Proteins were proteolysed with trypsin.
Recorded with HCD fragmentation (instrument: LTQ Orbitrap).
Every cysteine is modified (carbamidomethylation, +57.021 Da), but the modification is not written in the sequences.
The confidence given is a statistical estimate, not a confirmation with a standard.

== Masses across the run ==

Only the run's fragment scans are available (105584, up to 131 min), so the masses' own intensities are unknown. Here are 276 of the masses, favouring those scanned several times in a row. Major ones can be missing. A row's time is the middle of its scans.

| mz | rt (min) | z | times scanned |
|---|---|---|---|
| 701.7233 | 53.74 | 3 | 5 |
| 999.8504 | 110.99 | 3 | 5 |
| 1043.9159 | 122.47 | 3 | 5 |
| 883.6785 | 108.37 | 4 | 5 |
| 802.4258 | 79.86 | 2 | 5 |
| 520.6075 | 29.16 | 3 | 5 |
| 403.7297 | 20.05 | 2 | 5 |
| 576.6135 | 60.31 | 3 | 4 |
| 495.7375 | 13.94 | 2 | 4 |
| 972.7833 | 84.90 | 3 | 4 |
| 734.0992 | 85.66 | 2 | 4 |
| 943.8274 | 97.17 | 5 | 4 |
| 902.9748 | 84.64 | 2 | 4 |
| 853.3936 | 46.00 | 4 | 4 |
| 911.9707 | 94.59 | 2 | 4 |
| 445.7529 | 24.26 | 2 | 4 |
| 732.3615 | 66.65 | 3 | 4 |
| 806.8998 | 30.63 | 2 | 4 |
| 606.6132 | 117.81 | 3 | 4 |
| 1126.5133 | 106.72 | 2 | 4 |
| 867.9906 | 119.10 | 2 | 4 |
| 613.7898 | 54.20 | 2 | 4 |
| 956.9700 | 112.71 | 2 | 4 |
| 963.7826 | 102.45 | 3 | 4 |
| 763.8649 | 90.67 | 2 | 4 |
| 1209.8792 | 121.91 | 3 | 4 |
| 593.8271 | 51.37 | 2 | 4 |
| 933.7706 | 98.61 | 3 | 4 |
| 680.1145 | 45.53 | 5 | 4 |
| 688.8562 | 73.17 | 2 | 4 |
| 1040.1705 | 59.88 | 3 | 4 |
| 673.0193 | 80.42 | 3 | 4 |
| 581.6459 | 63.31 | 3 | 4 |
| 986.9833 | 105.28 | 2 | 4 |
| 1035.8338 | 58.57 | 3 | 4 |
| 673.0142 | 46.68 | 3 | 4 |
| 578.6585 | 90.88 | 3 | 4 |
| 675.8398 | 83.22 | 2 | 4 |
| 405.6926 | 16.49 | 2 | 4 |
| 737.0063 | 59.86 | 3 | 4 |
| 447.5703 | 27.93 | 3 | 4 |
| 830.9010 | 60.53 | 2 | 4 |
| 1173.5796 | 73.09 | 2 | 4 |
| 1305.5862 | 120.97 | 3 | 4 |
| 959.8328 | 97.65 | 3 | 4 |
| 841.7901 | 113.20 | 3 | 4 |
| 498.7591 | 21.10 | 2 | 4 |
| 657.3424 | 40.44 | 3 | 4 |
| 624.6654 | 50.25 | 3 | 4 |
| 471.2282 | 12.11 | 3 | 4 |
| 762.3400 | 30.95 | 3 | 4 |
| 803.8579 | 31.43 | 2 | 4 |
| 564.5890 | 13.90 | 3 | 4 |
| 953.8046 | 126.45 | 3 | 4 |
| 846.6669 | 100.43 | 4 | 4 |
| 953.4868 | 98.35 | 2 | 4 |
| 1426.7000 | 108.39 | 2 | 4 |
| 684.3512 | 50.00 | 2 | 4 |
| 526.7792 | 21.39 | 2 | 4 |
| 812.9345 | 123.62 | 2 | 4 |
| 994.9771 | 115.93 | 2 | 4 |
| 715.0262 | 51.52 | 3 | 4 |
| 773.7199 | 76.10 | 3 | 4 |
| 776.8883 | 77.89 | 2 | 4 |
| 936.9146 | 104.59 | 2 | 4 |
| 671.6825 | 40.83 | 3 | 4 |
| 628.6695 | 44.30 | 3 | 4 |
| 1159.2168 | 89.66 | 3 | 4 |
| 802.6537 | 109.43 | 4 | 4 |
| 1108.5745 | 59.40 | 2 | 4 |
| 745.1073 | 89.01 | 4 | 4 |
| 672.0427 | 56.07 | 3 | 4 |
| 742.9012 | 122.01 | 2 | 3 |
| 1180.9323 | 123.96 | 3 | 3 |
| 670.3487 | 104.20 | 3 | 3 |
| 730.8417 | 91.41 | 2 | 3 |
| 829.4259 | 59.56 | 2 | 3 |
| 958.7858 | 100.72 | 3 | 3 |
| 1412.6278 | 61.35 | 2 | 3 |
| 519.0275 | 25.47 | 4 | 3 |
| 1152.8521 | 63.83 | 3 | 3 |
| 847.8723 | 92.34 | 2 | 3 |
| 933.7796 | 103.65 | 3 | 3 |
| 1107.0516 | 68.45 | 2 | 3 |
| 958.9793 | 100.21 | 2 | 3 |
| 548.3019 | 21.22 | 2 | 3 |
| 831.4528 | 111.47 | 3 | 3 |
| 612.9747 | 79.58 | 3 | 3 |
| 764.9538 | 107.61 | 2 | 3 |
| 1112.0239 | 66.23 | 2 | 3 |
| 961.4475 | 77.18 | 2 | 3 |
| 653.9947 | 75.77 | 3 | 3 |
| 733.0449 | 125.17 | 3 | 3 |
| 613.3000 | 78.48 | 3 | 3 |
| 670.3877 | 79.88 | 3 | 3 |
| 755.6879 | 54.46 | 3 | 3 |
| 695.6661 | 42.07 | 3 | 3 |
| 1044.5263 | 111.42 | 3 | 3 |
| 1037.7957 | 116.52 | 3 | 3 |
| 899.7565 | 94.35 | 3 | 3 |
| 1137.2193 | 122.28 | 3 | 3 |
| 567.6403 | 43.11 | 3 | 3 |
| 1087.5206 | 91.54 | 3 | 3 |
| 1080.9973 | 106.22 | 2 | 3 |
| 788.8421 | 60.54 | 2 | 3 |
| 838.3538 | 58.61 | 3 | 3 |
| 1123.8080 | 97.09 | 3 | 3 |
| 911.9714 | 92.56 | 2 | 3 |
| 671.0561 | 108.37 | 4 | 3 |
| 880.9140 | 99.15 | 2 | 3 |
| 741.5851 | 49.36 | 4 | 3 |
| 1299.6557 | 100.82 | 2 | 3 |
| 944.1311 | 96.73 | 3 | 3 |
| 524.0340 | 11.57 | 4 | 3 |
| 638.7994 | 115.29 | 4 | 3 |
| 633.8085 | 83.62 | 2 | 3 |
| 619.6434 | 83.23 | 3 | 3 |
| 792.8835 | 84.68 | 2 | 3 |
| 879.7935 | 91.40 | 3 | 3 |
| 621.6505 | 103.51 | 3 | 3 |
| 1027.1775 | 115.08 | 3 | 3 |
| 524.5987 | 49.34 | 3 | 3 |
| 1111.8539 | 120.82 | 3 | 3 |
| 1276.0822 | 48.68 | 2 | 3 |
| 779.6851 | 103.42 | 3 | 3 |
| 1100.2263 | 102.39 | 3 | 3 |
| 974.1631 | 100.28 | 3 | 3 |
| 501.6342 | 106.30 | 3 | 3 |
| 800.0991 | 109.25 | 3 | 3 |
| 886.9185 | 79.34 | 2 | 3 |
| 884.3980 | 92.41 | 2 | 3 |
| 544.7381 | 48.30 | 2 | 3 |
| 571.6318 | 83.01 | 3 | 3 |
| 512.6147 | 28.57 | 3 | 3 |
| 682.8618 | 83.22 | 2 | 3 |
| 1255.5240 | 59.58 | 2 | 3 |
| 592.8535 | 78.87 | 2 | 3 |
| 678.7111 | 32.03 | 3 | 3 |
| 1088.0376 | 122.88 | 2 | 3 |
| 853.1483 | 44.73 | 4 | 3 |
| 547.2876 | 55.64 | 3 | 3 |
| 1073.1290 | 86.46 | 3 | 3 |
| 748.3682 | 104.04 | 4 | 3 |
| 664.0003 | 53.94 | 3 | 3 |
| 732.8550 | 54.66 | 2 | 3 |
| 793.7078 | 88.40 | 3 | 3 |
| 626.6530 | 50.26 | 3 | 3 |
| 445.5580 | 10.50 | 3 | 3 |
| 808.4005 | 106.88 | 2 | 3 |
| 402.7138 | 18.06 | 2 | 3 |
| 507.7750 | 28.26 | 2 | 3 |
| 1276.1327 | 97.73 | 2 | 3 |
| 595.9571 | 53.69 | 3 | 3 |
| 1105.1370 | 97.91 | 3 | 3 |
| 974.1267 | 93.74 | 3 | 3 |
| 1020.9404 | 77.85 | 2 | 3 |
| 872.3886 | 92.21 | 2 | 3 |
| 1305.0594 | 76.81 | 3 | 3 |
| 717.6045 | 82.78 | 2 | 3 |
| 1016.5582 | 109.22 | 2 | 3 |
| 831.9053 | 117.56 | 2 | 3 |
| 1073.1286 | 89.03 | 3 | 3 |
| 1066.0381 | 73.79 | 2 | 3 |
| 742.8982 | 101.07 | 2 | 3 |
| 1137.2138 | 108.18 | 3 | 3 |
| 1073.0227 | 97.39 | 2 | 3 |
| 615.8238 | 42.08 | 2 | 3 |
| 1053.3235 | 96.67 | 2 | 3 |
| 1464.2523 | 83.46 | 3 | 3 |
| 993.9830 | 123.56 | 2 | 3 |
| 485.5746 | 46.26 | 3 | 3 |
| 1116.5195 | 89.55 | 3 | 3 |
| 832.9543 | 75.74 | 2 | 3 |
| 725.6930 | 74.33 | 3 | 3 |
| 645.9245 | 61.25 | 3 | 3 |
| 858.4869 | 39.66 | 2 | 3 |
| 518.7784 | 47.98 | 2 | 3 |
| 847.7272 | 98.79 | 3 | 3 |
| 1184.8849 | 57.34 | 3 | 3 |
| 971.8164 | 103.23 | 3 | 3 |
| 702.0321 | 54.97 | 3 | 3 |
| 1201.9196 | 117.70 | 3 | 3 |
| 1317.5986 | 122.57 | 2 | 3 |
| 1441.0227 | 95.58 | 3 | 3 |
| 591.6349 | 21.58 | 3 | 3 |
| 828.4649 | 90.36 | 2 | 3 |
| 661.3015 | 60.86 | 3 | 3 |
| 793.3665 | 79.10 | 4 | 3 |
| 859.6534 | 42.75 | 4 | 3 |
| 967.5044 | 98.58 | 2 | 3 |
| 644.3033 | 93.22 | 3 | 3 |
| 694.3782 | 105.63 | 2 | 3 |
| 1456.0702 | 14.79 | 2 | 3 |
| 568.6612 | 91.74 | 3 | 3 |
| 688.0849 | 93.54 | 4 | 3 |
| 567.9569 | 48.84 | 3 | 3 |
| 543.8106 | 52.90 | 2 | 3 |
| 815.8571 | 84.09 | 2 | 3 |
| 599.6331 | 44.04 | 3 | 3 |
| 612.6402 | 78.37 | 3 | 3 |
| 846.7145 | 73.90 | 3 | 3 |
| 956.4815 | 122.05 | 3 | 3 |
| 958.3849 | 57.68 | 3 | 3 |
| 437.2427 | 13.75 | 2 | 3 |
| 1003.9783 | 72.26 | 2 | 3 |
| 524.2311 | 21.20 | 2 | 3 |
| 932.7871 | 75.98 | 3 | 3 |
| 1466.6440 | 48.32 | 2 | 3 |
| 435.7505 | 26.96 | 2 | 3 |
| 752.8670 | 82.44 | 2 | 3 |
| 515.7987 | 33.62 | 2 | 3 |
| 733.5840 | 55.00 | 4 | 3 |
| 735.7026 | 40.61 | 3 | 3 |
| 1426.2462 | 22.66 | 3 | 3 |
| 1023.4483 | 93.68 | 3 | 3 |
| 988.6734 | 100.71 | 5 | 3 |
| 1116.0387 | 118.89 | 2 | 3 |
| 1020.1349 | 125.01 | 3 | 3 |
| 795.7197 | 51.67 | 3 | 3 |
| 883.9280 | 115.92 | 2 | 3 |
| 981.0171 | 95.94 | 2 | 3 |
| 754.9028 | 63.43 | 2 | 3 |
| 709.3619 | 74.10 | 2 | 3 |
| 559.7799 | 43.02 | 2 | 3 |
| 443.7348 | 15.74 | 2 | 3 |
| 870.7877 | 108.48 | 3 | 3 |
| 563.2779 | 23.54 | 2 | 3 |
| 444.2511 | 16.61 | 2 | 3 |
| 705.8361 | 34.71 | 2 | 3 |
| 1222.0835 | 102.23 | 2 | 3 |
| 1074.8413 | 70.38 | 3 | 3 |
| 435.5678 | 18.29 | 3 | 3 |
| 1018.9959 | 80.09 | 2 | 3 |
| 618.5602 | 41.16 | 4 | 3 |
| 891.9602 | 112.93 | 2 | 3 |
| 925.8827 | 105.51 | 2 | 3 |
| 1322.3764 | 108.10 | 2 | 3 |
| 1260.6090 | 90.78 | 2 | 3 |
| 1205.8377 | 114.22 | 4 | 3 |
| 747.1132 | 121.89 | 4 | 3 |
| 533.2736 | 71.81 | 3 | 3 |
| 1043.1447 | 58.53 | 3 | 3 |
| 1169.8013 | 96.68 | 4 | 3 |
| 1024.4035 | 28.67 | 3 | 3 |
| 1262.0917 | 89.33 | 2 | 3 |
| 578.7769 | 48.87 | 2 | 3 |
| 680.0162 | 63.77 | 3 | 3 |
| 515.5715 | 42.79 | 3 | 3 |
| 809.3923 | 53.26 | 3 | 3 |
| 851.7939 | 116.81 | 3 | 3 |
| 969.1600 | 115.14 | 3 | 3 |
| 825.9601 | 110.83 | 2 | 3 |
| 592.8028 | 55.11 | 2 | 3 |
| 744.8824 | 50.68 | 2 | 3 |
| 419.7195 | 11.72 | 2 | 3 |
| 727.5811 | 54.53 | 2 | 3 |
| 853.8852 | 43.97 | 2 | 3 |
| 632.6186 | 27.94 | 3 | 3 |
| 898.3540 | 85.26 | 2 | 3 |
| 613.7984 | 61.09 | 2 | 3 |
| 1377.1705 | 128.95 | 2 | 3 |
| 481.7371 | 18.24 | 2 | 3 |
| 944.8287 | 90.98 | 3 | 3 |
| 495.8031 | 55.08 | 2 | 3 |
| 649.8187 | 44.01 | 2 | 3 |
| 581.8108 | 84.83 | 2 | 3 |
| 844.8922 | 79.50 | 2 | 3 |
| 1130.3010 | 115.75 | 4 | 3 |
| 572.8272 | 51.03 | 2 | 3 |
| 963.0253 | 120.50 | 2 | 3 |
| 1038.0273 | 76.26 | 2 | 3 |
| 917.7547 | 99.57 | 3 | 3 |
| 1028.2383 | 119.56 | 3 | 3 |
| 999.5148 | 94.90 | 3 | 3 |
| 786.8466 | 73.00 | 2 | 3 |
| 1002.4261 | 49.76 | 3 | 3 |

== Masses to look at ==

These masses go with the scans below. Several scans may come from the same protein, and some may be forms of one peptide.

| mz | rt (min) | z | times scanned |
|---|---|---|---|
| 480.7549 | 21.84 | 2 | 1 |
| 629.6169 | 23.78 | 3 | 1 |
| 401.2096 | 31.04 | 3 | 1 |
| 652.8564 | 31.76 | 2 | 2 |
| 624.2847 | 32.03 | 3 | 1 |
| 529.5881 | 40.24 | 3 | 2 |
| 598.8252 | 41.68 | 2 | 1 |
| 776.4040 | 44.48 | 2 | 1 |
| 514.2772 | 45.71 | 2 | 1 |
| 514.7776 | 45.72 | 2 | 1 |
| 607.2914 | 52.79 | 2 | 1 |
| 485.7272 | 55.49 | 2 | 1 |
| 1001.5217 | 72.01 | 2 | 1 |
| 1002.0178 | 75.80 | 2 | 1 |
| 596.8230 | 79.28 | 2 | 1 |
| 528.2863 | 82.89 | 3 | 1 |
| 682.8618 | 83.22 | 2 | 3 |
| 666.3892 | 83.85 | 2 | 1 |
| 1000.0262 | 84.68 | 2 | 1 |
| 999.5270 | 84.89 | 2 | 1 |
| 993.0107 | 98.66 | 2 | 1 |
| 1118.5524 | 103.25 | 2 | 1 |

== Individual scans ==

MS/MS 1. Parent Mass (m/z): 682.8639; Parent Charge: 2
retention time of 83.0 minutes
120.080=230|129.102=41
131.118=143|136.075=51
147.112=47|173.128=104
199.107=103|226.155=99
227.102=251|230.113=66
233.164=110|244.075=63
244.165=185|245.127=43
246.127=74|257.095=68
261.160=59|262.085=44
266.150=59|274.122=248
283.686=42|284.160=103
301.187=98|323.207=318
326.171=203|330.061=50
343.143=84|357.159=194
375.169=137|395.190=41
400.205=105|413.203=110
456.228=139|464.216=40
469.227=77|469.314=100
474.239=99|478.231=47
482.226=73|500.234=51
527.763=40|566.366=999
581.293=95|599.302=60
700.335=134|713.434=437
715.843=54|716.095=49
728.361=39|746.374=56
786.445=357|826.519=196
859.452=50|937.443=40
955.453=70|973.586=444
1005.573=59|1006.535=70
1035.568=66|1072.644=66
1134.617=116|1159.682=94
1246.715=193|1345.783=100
Possible sequences: no peptide assigned

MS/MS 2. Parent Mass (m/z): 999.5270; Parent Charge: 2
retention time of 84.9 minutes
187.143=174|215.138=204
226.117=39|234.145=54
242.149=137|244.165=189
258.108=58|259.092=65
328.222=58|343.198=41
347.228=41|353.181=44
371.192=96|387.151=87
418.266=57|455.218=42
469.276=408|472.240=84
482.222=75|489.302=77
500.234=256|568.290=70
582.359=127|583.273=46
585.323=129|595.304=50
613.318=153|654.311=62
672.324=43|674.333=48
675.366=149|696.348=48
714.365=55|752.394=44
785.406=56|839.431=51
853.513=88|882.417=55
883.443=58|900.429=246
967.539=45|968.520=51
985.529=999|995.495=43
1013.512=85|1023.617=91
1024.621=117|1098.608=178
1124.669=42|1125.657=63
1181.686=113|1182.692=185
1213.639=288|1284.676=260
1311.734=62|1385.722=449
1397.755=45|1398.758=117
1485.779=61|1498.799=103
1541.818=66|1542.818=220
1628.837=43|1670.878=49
Possible sequences:
#1 LGAEEITADIPNVGEAALSK: confident, 99%
Ion assignments:
- y10, 985.53
- y14, 1385.72
- y12, 1213.64
- y13, 1284.68
- b5, 500.23
- b9, 900.43
- y11, 1098.61
- b6, 613.32
- y7, 675.37
- b3, 242.15
- a6, 585.32
- y15, 1498.80
- b4, 371.19
- int GAEE, 387.15
- b10, 1013.51
- a5, 472.24
- y5, 489.30
- b5-H2O, 482.22
- int EE, 259.09
- int GAE, 258.11
- y4, 418.27
- b8, 785.41
- b9-H2O, 882.42
- b7, 714.37
- y2, 234.15
- b6-H2O, 595.30
- b7-H2O, 696.35
- b4-H2O, 353.18
- b10-H2O, 995.50
- a4, 343.20
- y3, 347.23
Probably co-isolated: TILQGSSEGTGLSALLPQPK (2+), giving b2 215.14, y2 244.17, b3 328.22, y4 469.28, y5 582.36, y8 853.51, y10 1023.62, y11 1124.67, y12 1181.69, y14 1397.76, y16 1541.82

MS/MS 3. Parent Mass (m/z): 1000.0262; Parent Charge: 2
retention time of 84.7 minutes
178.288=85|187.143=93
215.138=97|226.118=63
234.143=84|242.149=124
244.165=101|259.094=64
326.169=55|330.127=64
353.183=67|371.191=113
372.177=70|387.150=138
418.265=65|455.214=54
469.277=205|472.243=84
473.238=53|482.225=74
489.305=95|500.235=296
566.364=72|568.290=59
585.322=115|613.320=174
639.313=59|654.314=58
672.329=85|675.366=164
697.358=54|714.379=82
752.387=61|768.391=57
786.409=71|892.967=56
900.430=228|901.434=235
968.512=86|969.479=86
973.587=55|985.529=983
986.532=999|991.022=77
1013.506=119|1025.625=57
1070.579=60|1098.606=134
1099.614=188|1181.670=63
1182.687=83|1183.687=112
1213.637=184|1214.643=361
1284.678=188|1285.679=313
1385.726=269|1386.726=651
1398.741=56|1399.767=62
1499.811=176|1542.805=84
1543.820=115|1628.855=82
Possible sequences:
#1 LGAEEITADIPNVGEAALSK at M+1: confident, 99%
Ion assignments:
- y10 iso1, 986.53
- y10, 985.53
- y14 iso1, 1386.73
- y12 iso1, 1214.64
- y13 iso1, 1285.68
- b5, 500.24
- y14, 1385.73
- b9 iso1, 901.43
- b9, 900.43
- y13, 1284.68
- y11 iso1, 1099.61
- y12, 1213.64
- b6, 613.32
- y7, 675.37
- int GAEE, 387.15
- y11, 1098.61
- b3, 242.15
- b10, 1013.51
- a6, 585.32
- b4, 371.19
- y5, 489.31
- y10-NH3, 968.51
- y2, 234.14
- b5-H2O, 482.23
- int EEI, 372.18
- b4-H2O, 353.18
- y4, 418.27
- int AEE, 330.13
- int DIP, 326.17

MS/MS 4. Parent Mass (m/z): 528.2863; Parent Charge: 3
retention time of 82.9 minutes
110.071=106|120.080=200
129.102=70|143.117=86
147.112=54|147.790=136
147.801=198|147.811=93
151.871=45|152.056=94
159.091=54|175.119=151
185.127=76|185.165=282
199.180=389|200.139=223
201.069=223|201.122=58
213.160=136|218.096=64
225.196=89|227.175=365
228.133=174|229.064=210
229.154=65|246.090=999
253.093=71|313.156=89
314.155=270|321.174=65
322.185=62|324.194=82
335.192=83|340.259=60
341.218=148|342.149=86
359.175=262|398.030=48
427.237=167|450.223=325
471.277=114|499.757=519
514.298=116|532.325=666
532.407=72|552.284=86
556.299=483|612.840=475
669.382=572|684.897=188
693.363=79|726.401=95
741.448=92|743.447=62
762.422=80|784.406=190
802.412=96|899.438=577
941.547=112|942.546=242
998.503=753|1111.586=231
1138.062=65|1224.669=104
Possible sequences:
#1 MNILIVDDHPLFR: confident, 99%
Ion assignments:
- b2, 246.09
- y8, 998.50
- y4, 532.33
- y7, 899.44
- y5, 669.38
- y8²⁺, 499.76
- y9²⁺, 556.30
- y10²⁺, 612.84
- int IL-CO, 199.18
- int IL, 227.18
- y7²⁺, 450.22
- int IV-CO, 185.17
- b3, 359.18
- y9, 1111.59
- int NI-CO, 200.14
- b2-NH3, 229.06
- Imm-F, 120.08
- y6, 784.41
- int NI, 228.13
- y1, 175.12
- int NIL, 341.22
- int IV, 213.16
- Imm-H, 110.07
- y10, 1224.67
- y12²⁺, 726.40
- b3-NH3, 342.15
- y5²⁺, 335.19
- int DH, 253.09
- a2, 218.10
- y2, 322.19
- int ILI, 340.26

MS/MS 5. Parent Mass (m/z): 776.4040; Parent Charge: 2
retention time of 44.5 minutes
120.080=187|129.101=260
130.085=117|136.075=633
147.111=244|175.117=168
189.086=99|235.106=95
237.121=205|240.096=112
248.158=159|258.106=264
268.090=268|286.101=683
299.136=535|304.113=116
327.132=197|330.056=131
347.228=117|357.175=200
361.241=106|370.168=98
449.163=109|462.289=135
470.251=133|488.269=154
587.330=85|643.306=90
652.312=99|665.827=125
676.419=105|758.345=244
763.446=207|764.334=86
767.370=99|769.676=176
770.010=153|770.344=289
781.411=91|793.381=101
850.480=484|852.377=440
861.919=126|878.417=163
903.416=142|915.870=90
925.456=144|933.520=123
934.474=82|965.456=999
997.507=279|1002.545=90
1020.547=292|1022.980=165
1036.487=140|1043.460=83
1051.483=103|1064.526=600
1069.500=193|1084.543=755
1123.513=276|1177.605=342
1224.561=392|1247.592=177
Possible sequences:
#1 STSVLVINCGSSSIK: confident, 99%
Ion assignments:
- y9, 965.46
- y10, 1064.53
- y8, 852.38
- y11, 1177.61
- b3-H2O, 258.11
- y1-H2O, 129.10
- y1, 147.11
- b4-H2O, 357.18
- b5, 488.27
- b5-H2O, 470.25
- y1-NH3, 130.09
- y3, 347.23
- b2, 189.09
- b6, 587.33
Probably co-isolated: DSTYSM[Oxidation]SSTLTLTK (2+), giving y2 248.16, y3 361.24, y4 462.29, y6 676.42, y7 763.45, y8 850.48, y9 997.51, y10 1084.54

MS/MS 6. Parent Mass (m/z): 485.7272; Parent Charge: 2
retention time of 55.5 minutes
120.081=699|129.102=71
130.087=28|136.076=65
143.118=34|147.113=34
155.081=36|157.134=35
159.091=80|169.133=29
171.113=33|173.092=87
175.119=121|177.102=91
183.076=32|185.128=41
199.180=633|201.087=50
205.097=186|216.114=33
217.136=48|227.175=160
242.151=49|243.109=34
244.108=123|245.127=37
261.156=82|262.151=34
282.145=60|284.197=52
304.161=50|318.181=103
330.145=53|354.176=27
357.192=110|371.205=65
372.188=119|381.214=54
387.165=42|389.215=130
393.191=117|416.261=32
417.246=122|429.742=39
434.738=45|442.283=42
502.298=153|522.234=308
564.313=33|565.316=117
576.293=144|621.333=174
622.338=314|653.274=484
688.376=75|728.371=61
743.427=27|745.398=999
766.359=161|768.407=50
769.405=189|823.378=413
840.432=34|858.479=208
Possible sequences:
#1 FGLMEMSR: confident, 99%
Ion assignments:
- Imm-F, 120.08
- y5, 653.27
- y7, 823.38
- y4, 522.23
- b2, 205.10
- y6, 766.36
- y1, 175.12
- y3, 393.19
- b3, 318.18
- a2, 177.10
- y2-NH3, 245.13
- y2, 262.15
Probably co-isolated: LLGWIQNK (2+), giving y1 147.11, b2 227.18, y2 261.16, b3 284.20, y3 389.22, y4 502.30, y5 688.38, y6 745.40, y7 858.48

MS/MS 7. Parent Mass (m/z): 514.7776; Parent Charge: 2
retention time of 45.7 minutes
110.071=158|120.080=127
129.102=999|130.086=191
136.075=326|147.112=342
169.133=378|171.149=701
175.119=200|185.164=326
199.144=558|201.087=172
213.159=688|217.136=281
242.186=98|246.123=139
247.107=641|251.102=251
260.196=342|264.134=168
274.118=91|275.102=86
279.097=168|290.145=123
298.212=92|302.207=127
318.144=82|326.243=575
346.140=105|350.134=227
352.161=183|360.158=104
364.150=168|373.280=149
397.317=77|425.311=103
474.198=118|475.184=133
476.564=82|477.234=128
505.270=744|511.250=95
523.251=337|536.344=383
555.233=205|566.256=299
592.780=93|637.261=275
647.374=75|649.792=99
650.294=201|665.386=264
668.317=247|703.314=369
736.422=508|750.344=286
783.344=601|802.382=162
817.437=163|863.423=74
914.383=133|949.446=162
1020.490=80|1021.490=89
Possible sequences:
#1 QYAEYLLK at M+1: confident, 99%
Ion assignments:
- y1-H2O, 129.10
- precursor-H2O²⁺, 505.27
- y6, 736.42
- y4, 536.34
- y1, 147.11
- y2, 260.20
- Imm-Y, 136.08
- b6-H2O, 750.34
- b5-H2O, 637.26
- y5, 665.39
- y1-NH3, 130.09
- a2, 264.13
- int YAE, 364.15
- y3, 373.28
- b4-NH3, 475.18
- int AEYL, 477.23
- b4-H2O, 474.20
- b3-NH3, 346.14
- y2-H2O, 242.19
- b2-H2O, 274.12
- b2-NH3, 275.10
- y5-H2O, 647.37
- b7-H2O, 863.42

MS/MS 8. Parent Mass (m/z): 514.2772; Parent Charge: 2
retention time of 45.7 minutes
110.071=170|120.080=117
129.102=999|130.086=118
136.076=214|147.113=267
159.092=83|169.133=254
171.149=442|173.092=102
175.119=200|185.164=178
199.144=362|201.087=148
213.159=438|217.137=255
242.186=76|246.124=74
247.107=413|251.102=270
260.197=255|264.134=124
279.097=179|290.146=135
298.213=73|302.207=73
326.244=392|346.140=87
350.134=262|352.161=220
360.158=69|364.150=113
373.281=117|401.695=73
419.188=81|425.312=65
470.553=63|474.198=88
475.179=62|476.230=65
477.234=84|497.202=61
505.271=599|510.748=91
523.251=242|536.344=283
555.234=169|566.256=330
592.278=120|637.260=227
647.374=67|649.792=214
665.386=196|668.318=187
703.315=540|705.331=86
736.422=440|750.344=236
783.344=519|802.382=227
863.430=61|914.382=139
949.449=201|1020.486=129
Possible sequences:
#1 QYAEYLLK: confident, 99%
Ion assignments:
- y1-H2O, 129.10
- precursor-H2O²⁺, 505.27
- y6, 736.42
- y4, 536.34
- y1, 147.11
- y2, 260.20
- b6-H2O, 750.34
- b5-H2O, 637.26
- Imm-Y, 136.08
- y5, 665.39
- a2, 264.13
- y1-NH3, 130.09
- y3, 373.28
- int YAE, 364.15
- b4-H2O, 474.20
- b3-NH3, 346.14
- int AEYL, 477.23
- y5-H2O, 647.37
- b4-NH3, 475.18
- b7-H2O, 863.43
Probably co-isolated: LKDYAFVHFEDR (3+), giving y1 175.12, b2 242.19, y2 290.15, y3 419.19, y4 566.26, y5 703.32, y6 802.38, y7 949.45, y8 1020.49

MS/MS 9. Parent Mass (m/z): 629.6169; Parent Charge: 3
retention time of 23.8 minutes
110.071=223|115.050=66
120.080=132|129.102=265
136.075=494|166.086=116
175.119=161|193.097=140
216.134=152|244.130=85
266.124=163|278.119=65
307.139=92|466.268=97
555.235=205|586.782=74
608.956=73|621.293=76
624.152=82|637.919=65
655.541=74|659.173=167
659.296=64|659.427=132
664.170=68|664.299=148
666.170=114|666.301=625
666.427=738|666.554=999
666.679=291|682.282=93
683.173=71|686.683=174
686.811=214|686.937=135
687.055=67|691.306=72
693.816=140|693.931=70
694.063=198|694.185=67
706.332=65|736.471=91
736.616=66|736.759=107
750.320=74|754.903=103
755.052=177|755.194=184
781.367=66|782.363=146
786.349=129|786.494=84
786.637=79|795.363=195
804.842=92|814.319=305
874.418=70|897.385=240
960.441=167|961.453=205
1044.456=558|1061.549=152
Possible sequences:
#1 HQAM[Oxidation]AGSDIGDDHKEIF: leaning, 65%
Ion assignments:
- b8, 814.32
- Imm-H, 110.07
- b5, 555.24
- y8, 960.44
- b2, 266.12
- y13-NH3²⁺, 693.82
- Imm-F, 120.08
- y1, 166.09
- b15²⁺, 804.84
- b8-CH4SO, 750.32
- b5²⁺, 278.12

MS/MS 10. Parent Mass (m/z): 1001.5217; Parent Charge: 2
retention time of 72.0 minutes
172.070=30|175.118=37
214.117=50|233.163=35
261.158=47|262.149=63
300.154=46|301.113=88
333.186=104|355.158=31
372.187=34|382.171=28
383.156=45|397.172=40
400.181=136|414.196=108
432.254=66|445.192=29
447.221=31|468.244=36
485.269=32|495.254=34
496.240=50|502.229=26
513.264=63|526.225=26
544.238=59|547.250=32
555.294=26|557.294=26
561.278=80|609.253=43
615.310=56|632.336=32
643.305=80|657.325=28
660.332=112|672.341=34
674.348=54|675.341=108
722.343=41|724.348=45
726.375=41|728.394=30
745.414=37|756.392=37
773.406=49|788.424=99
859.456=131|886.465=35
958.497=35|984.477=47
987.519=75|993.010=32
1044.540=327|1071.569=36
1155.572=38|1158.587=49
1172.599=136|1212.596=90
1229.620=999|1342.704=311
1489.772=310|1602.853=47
Possible sequences:
#1 VNGEIFIGQGQALNEVASR: confident, 98%
Ion assignments:
- y12, 1229.62
- y10, 1044.54
- y13, 1342.70
- y14, 1489.77
- b4, 400.18
- y11, 1172.60
- y8, 859.46
- b6, 660.33
- int NGEI, 414.20
- y6, 675.34
- y3, 333.19
- y7, 788.42
- y12-NH3, 1212.60
- int NGE, 301.11
- b6-NH3, 643.31
- y9, 987.52
- y4, 432.25
- b5, 513.26
- y2, 262.15
- y12²⁺, 615.31
- b5-NH3, 496.24
- b2, 214.12
- b7, 773.41
- y15, 1602.85
- int IF, 261.16
- int GEI, 300.15
- b4-NH3, 383.16
- y11-NH3, 1155.57
- b7-NH3, 756.39
- y1, 175.12
- int IF-CO, 233.16
- b9, 958.50
- b5-H2O, 495.25
- a4, 372.19
- precursor-NH3²⁺, 993.01
- a6, 632.34
- a5, 485.27
- int GEIF, 447.22
- int NG, 172.07
- y6-H2O, 657.33
- b4-H2O, 382.17

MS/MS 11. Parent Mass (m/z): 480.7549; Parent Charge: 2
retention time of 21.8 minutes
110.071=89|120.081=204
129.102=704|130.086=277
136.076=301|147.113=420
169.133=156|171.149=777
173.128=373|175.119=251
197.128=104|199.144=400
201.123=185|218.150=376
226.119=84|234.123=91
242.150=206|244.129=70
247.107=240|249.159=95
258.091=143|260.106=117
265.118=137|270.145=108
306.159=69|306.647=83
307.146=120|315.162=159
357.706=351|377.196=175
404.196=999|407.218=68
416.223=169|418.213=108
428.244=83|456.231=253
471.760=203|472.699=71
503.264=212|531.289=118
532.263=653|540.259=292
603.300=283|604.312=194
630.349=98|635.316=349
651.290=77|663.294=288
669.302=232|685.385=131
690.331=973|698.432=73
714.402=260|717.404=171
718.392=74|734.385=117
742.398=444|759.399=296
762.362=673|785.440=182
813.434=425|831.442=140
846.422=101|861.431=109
Possible sequences:
#1 VVVCVPCK: confident, 99%
Ion assignments:
- y3, 404.20
- a2, 171.15
- y1-H2O, 129.10
- y6, 762.36
- y1, 147.11
- b2, 199.14
- y5, 663.29
- y1-NH3, 130.09
- y4, 503.26
- y2, 307.15
- y7, 861.43

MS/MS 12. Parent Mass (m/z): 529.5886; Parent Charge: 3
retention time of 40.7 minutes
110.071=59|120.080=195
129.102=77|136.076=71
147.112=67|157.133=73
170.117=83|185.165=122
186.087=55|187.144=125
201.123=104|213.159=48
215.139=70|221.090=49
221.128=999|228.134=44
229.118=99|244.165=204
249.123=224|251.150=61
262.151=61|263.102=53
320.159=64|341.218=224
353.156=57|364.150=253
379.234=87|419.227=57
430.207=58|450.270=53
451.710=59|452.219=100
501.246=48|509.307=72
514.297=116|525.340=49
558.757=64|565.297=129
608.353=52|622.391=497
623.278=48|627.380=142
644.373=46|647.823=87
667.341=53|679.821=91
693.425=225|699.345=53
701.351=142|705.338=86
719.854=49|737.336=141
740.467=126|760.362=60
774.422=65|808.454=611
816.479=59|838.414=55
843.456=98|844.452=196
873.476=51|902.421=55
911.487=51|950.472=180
Possible sequences:
#1 IDLEDVHM[Oxidation]NIESR: fairly confident, 90%
Ion assignments:
- y12²⁺, 737.34
- a2, 201.12
- b2, 229.12
- y11²⁺, 679.82
- y11-CH4SO²⁺, 647.82
- y12-CH4SO²⁺, 705.34
- y9²⁺, 558.76
- y2, 262.15
- Imm-H, 110.07
- y7²⁺, 451.71
- y7-CH4SO, 838.41
- y7, 902.42
- y8²⁺, 501.25
- y10²⁺, 623.28
Probably co-isolated: TFDAPPALPK (2+), giving y1 147.11, y2 244.17, b2 249.12, b3 364.15, y5 525.34, y6 622.39, y7 693.43, y8 808.45

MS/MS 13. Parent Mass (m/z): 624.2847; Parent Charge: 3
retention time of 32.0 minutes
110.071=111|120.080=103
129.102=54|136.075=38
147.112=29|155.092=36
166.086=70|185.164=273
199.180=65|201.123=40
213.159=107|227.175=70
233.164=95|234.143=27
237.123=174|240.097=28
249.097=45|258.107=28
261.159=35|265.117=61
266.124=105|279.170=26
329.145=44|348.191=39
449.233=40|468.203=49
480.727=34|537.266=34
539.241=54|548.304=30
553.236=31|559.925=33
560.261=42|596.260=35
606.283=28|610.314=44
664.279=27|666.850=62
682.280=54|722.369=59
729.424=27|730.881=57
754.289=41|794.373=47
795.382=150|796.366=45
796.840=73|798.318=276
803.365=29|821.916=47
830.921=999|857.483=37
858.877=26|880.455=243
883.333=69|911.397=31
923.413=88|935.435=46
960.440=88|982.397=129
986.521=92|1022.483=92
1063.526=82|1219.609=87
Possible sequences:
#1 HQAMAGSDIGDDHKEIF: confident, 99%
Ion assignments:
- b8, 798.32
- Imm-H, 110.07
- b2, 266.12
- Imm-F, 120.08
- y8, 960.44
- b15²⁺, 796.84
- y1, 166.09
- b5, 539.24
- b4, 468.20
- b2-NH3, 249.10
- b6, 596.26
- y2-H2O, 261.16
- y9²⁺, 537.27
- y8²⁺, 480.73
- b9, 911.40
- y15²⁺, 803.37
- y16-NH3²⁺, 858.88
- y2, 279.17

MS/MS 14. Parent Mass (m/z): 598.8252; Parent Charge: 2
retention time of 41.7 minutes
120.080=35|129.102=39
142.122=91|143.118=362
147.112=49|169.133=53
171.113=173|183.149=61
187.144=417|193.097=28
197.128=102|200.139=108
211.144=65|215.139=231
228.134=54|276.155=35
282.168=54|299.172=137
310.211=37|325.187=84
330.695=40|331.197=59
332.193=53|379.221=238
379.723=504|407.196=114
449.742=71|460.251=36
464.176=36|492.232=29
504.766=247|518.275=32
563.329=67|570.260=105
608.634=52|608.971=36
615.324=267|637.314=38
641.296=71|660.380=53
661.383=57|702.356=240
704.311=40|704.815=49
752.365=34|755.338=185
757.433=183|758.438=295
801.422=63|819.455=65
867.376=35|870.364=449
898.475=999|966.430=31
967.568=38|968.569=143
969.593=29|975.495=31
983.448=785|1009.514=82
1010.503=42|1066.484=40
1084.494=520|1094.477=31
Possible sequences:
#1 GIQPVSPWGQK: confident, 99%
Ion assignments:
- y8, 898.48
- a2, 143.12
- y5, 615.32
- y9-H2O²⁺, 504.77
- y6, 702.36
- b2, 171.11
- b3, 299.17
- y9-NH3, 1009.51
- y8²⁺, 449.74
- y7, 801.42
- y3, 332.19
- y1, 147.11
- y1-H2O, 129.10
- y4, 518.28
Probably co-isolated: NLPLPPPPPPR (2+), giving b2 228.13, b3 325.19, y5 563.33, y6 660.38, y7 757.43, y9 967.57

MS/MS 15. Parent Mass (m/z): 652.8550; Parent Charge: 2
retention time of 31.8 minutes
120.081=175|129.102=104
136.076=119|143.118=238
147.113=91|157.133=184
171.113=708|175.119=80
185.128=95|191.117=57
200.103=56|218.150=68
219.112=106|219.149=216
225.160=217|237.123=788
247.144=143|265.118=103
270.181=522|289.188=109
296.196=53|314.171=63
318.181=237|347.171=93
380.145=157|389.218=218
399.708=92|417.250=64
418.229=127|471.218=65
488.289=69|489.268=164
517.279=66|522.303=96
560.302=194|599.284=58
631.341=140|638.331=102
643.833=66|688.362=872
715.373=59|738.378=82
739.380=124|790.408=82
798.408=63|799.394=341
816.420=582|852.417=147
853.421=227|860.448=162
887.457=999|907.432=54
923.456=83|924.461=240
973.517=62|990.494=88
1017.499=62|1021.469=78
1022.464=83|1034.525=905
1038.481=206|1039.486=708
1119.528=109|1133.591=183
Possible sequences:
#1 VAVFAQGAAAEAAK at M+1: confident, 99%
Ion assignments:
- y10, 887.46
- y11, 1034.53
- y8, 688.36
- b2, 171.11
- y9, 816.42
- b3, 270.18
- y9-NH3, 799.39
- a2, 143.12
- int AVF, 318.18
- int AVFA, 389.22
- int VF-CO, 219.15
- y6, 560.30
- y12, 1133.59
- Imm-F, 120.08
- y5, 489.27
- int VF, 247.14
- y7, 631.34
- y4, 418.23
- y3, 289.19
- int FA, 219.11
- y1-H2O, 129.10
- int FAQ, 347.17
- y9-H2O²⁺, 399.71
- y1, 147.11
- b5, 488.29
- y2, 218.15
- b4, 417.25
- b9-NH3, 798.41
- y11-NH3, 1017.50
- int FA-CO, 191.12
- int AQ, 200.10

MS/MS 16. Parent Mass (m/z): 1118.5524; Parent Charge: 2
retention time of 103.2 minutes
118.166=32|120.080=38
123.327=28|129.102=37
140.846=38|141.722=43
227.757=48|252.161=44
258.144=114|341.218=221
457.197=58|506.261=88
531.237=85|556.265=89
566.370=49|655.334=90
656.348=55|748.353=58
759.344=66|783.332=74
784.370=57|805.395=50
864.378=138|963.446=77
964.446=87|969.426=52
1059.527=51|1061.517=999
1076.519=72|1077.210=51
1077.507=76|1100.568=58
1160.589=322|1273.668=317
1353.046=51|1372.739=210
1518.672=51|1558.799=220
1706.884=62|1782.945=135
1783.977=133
Possible sequences:
#1 SAVADSFGEVLVPTEEVVEMK: fairly confident, 90%
Ion assignments:
- y9, 1061.52
- y10, 1160.59
- y11, 1273.67
- y14, 1558.80
- y12, 1372.74
- b9, 864.38
- b3, 258.14
- int PTEEV, 556.27
- y4, 506.26
- y8, 964.45
- b6, 531.24
- b10, 963.45
- b11, 1076.52
- Imm-F, 120.08
- y1-H2O, 129.10

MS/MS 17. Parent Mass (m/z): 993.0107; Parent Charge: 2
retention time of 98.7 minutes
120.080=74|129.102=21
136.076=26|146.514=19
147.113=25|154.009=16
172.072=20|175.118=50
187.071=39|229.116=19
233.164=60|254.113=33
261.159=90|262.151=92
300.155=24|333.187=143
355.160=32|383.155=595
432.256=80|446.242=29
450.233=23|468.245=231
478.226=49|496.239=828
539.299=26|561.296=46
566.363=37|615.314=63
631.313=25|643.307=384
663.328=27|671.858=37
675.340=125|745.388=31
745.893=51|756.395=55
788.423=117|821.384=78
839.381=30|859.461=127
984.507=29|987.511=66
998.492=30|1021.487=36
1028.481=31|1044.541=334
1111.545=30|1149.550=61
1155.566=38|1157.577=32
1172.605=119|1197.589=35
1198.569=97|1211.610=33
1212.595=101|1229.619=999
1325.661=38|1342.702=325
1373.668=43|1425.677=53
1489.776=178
Compared with scan 10, the neutral mass is about 17.02 Da lighter. Recurring here: scan 10's y8, y9, y10, y11, y12, y12²⁺, y13 and y14. Moved by the same mass: that scan's b4 to 383.16, b5 to 496.24, b6 to 643.31, b7 to 756.40.
Possible sequences:
#1 VN[Ammonia-loss]GEIFIGQGQALNEVASR: leaning, 70%
Ion assignments:
- y12, 1229.62
- b5, 496.24
- b4, 383.16
- b6, 643.31
- y10, 1044.54
- y13, 1342.70
- a5, 468.25
- y14, 1489.78
- y3, 333.19
- y8, 859.46
- y6, 675.34
- y11, 1172.61
- y7, 788.42
- y12-NH3, 1212.60
- y2, 262.15
- int IF, 261.16
- y4, 432.26
- Imm-F, 120.08
- y9, 987.51
- y12²⁺, 615.31
- int IF-CO, 233.16
- b7, 756.40
- y14²⁺ iso1, 745.89
- y1, 175.12
- b5-H2O, 478.23
- y5, 561.30
- int GE, 187.07
- y11-NH3, 1155.57
- y13²⁺, 671.86
- b12, 1197.59
- b3, 254.11
- y12-H2O, 1211.61
- a4, 355.16
- y14²⁺, 745.39
- b10, 998.49
- int FIGQ, 446.24
- int GEI, 300.16
- int EV, 229.12

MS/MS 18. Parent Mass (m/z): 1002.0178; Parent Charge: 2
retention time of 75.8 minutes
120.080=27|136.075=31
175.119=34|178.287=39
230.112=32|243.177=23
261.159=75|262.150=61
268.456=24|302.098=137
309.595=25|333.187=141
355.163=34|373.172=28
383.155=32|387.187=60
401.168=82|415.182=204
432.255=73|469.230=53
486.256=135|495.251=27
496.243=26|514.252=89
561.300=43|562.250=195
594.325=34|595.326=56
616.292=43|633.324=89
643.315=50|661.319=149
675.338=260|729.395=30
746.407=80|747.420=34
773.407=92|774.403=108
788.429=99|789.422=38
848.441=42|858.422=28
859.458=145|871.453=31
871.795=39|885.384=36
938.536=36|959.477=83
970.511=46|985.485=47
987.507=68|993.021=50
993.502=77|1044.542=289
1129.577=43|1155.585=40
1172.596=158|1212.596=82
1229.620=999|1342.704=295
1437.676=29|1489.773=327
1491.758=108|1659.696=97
Compared with scan 10, the neutral mass is about 0.99 Da heavier. Shared peaks include that scan's y7, y8, y9, y10, y11, y12, y13 and y14. Shifted by that mass: that scan's b4 to 401.17, b5 to 514.25, b6 to 661.32, b7 to 774.40, b9 to 959.48.
Possible sequences:
#1 VN[Deamidated]GEIFIGQGQALNEVASR: fairly confident, 95%
Ion assignments:
- y12, 1229.62
- y14, 1489.77
- y13, 1342.70
- y10, 1044.54
- y6, 675.34
- int N[Deamidated]GEI, 415.18
- y11, 1172.60
- b6, 661.32
- y8, 859.46
- y3, 333.19
- int N[Deamidated]GE, 302.10
- a5, 486.26
- b7, 774.40
- y7, 788.43
- b5, 514.25
- a6, 633.32
- b9, 959.48
- b4, 401.17
- y12-NH3, 1212.60
- a7, 746.41
- precursor-NH3²⁺, 993.50
- int IF, 261.16
- y4, 432.26
- y9, 987.51
- y2, 262.15
- int EVAS, 387.19
- b6-H2O, 643.32
- precursor-H2O²⁺, 993.02
- y5, 561.30
- y11-NH3, 1155.59
- y1, 175.12
- b4-H2O, 383.16
- a4, 373.17
- Imm-F, 120.08
- b5-H2O, 496.24

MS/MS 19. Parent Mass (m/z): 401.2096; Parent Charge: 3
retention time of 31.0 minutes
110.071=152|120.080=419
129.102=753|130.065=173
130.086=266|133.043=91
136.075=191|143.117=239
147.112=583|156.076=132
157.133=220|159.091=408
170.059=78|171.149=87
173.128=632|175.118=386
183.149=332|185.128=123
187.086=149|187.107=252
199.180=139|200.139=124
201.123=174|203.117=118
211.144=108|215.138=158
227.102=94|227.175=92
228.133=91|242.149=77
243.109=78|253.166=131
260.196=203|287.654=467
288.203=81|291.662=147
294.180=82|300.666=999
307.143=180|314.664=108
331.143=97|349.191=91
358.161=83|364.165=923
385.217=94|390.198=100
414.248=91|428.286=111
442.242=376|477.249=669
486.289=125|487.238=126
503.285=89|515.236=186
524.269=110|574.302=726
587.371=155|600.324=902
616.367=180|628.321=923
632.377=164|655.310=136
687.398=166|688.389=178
Possible sequences:
#1 IRDGWPIGCK: confident, 99%
Ion assignments:
- y3, 364.17
- b5, 628.32
- a5, 600.32
- y1-H2O, 129.10
- y5, 574.30
- y4, 477.25
- y1, 147.11
- y5²⁺, 287.65
- Imm-W, 159.09
- b4, 442.24
- y1-NH3, 130.09
- int RDGW, 515.24
- y2, 307.14
- b2-NH3, 253.17
- b5²⁺, 314.66
- int IGC, 331.14
- b3, 385.22
- Imm-C(cam), 133.04
- a4, 414.25

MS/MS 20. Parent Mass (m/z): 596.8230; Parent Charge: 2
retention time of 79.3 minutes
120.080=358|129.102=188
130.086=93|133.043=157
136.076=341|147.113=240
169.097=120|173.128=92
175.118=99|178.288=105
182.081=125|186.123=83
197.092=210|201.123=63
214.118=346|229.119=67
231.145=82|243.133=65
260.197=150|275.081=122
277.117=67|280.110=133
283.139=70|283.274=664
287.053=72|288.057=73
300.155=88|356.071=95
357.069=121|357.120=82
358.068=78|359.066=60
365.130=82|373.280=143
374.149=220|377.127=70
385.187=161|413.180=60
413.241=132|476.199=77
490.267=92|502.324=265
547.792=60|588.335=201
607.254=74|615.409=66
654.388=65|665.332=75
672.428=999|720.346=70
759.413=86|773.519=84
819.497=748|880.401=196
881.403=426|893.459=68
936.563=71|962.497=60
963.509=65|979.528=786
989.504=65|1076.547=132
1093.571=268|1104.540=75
Possible sequences:
#1 VNCFGIELLK: confident, 99%
Ion assignments:
- y6, 672.43
- y8, 979.53
- y7, 819.50
- Imm-F, 120.08
- b2, 214.12
- y9, 1093.57
- y4, 502.32
- y1, 147.11
- b3, 374.15
- b2-NH3, 197.09
- y1-H2O, 129.10
- Imm-C(cam), 133.04
- y2, 260.20
- y3, 373.28
- y9-NH3, 1076.55
- int GIEL, 413.24
- int NC, 275.08
- y1-NH3, 130.09
- y8²⁺, 490.27
- int GIE, 300.16
- a2, 186.12
- int CFG, 365.13
- b3-NH3, 357.12
- y5, 615.41
- int IE, 243.13
- y8-NH3, 962.50

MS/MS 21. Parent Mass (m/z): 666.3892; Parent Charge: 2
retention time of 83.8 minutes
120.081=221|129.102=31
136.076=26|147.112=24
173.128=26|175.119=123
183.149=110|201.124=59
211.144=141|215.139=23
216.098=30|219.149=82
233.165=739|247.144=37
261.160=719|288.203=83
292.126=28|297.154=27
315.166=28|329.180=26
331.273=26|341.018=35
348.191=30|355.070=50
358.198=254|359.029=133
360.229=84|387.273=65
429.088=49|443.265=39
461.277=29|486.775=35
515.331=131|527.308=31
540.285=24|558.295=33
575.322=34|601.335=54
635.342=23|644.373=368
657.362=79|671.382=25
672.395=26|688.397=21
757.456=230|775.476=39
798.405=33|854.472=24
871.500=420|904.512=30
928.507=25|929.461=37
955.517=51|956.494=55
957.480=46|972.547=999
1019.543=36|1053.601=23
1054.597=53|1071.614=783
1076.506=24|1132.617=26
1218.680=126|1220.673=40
Possible sequences:
#1 IFVTNLEQVIR: confident, 99%
Ion assignments:
- y8, 972.55
- y9, 1071.61
- a2, 233.17
- b2, 261.16
- y7, 871.50
- y5, 644.37
- y6, 757.46
- Imm-F, 120.08
- y4, 515.33
- y10, 1218.68
- y1, 175.12
- b3, 360.23
- y2, 288.20
- int FV-CO, 219.15
- y3, 387.27
- int VT, 201.12
- y10-NH3²⁺, 601.34
- y9-NH3, 1054.60
- y8-NH3, 955.52
- b4-H2O, 443.27
- int FV, 247.14
- y8²⁺, 486.78
- b5, 575.32
- b5-NH3, 558.30
- y9-H2O²⁺, 527.31
- int FVT, 348.19
- int TN, 216.10
- b4, 461.28
- int VTN, 315.17
- int VTN-H2O, 297.15
- int TNL, 329.18
- int VT-CO, 173.13
- b6-NH3, 671.38
- y7-NH3, 854.47
- y9-H2O, 1053.60
- b6, 688.40

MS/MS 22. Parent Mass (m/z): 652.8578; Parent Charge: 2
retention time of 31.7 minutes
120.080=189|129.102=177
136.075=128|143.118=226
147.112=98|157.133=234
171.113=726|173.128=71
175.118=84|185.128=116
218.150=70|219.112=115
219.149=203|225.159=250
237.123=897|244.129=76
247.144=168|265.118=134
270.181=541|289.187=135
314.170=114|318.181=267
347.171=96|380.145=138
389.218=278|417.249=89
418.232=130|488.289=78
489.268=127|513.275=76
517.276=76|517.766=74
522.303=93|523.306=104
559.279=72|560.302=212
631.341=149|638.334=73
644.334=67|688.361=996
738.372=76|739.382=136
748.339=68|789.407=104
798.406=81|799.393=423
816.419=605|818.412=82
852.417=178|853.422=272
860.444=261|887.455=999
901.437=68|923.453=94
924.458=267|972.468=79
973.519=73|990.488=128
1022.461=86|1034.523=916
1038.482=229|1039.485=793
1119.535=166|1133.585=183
Possible sequences:
#1 VAVFAQGAAAEAAK at M+1: confident, 99%
Ion assignments:
- y10, 887.46
- y8, 688.36
- y11, 1034.52
- b2, 171.11
- y9, 816.42
- b3, 270.18
- y9-NH3, 799.39
- int AVFA, 389.22
- int AVF, 318.18
- a2, 143.12
- y6, 560.30
- int VF-CO, 219.15
- Imm-F, 120.08
- y12, 1133.59
- y1-H2O, 129.10
- int VF, 247.14
- y7, 631.34
- y3, 289.19
- y4, 418.23
- y5, 489.27
- int FA, 219.11
- y1, 147.11
- int FAQ, 347.17
- b4, 417.25
- b9-NH3, 798.41
- b5, 488.29
- y11²⁺, 517.77
- y2, 218.15

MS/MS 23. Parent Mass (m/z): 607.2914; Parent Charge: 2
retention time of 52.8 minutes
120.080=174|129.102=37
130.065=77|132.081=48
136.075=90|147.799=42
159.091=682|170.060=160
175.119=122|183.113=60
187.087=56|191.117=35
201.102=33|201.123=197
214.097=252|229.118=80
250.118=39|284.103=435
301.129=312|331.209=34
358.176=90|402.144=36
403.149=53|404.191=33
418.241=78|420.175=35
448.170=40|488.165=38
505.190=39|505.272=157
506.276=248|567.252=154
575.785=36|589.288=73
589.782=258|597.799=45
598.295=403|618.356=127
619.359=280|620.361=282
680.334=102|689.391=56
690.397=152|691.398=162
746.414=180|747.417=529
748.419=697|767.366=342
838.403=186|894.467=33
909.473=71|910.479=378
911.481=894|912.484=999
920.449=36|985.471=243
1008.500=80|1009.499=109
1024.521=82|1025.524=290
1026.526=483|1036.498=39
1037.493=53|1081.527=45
Possible sequences:
#1 EVFASLYNDR: fairly confident, 90%
Ion assignments:
- precursor-H2O²⁺, 598.30
- y6, 767.37
- y8, 985.47
- a2, 201.12
- y7, 838.40
- Imm-F, 120.08
- y4, 567.25
- y1, 175.12
- y5, 680.33
- Imm-Y, 136.08
- b3-H2O, 358.18
- b2, 229.12
- y3, 404.19

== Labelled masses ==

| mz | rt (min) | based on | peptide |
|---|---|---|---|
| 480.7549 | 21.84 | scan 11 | VVVCVPCK |
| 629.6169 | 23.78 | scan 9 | HQAM[Oxidation]AGSDIGDDHKEIF (uncertain) |
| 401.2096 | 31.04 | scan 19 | IRDGWPIGCK |
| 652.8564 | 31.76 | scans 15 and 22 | VAVFAQGAAAEAAK at M+1 |
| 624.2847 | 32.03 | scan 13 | HQAMAGSDIGDDHKEIF |
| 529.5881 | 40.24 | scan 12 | IDLEDVHM[Oxidation]NIESR |
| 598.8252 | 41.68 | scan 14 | GIQPVSPWGQK |
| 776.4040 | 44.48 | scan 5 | STSVLVINCGSSSIK |
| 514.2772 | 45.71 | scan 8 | QYAEYLLK |
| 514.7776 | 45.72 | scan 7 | QYAEYLLK at M+1 |
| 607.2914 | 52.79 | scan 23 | EVFASLYNDR |
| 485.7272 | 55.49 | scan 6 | FGLMEMSR |
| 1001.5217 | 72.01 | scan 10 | VNGEIFIGQGQALNEVASR |
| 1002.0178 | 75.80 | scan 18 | VN[Deamidated]GEIFIGQGQALNEVASR |
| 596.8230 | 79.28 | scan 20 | VNCFGIELLK |
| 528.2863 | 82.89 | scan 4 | MNILIVDDHPLFR |
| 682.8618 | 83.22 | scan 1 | no label |
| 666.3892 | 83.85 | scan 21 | IFVTNLEQVIR |
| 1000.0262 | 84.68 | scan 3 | LGAEEITADIPNVGEAALSK at M+1 |
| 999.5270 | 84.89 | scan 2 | LGAEEITADIPNVGEAALSK |
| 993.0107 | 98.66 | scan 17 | VN[Ammonia-loss]GEIFIGQGQALNEVASR (uncertain) |
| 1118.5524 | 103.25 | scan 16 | SAVADSFGEVLVPTEEVVEMK |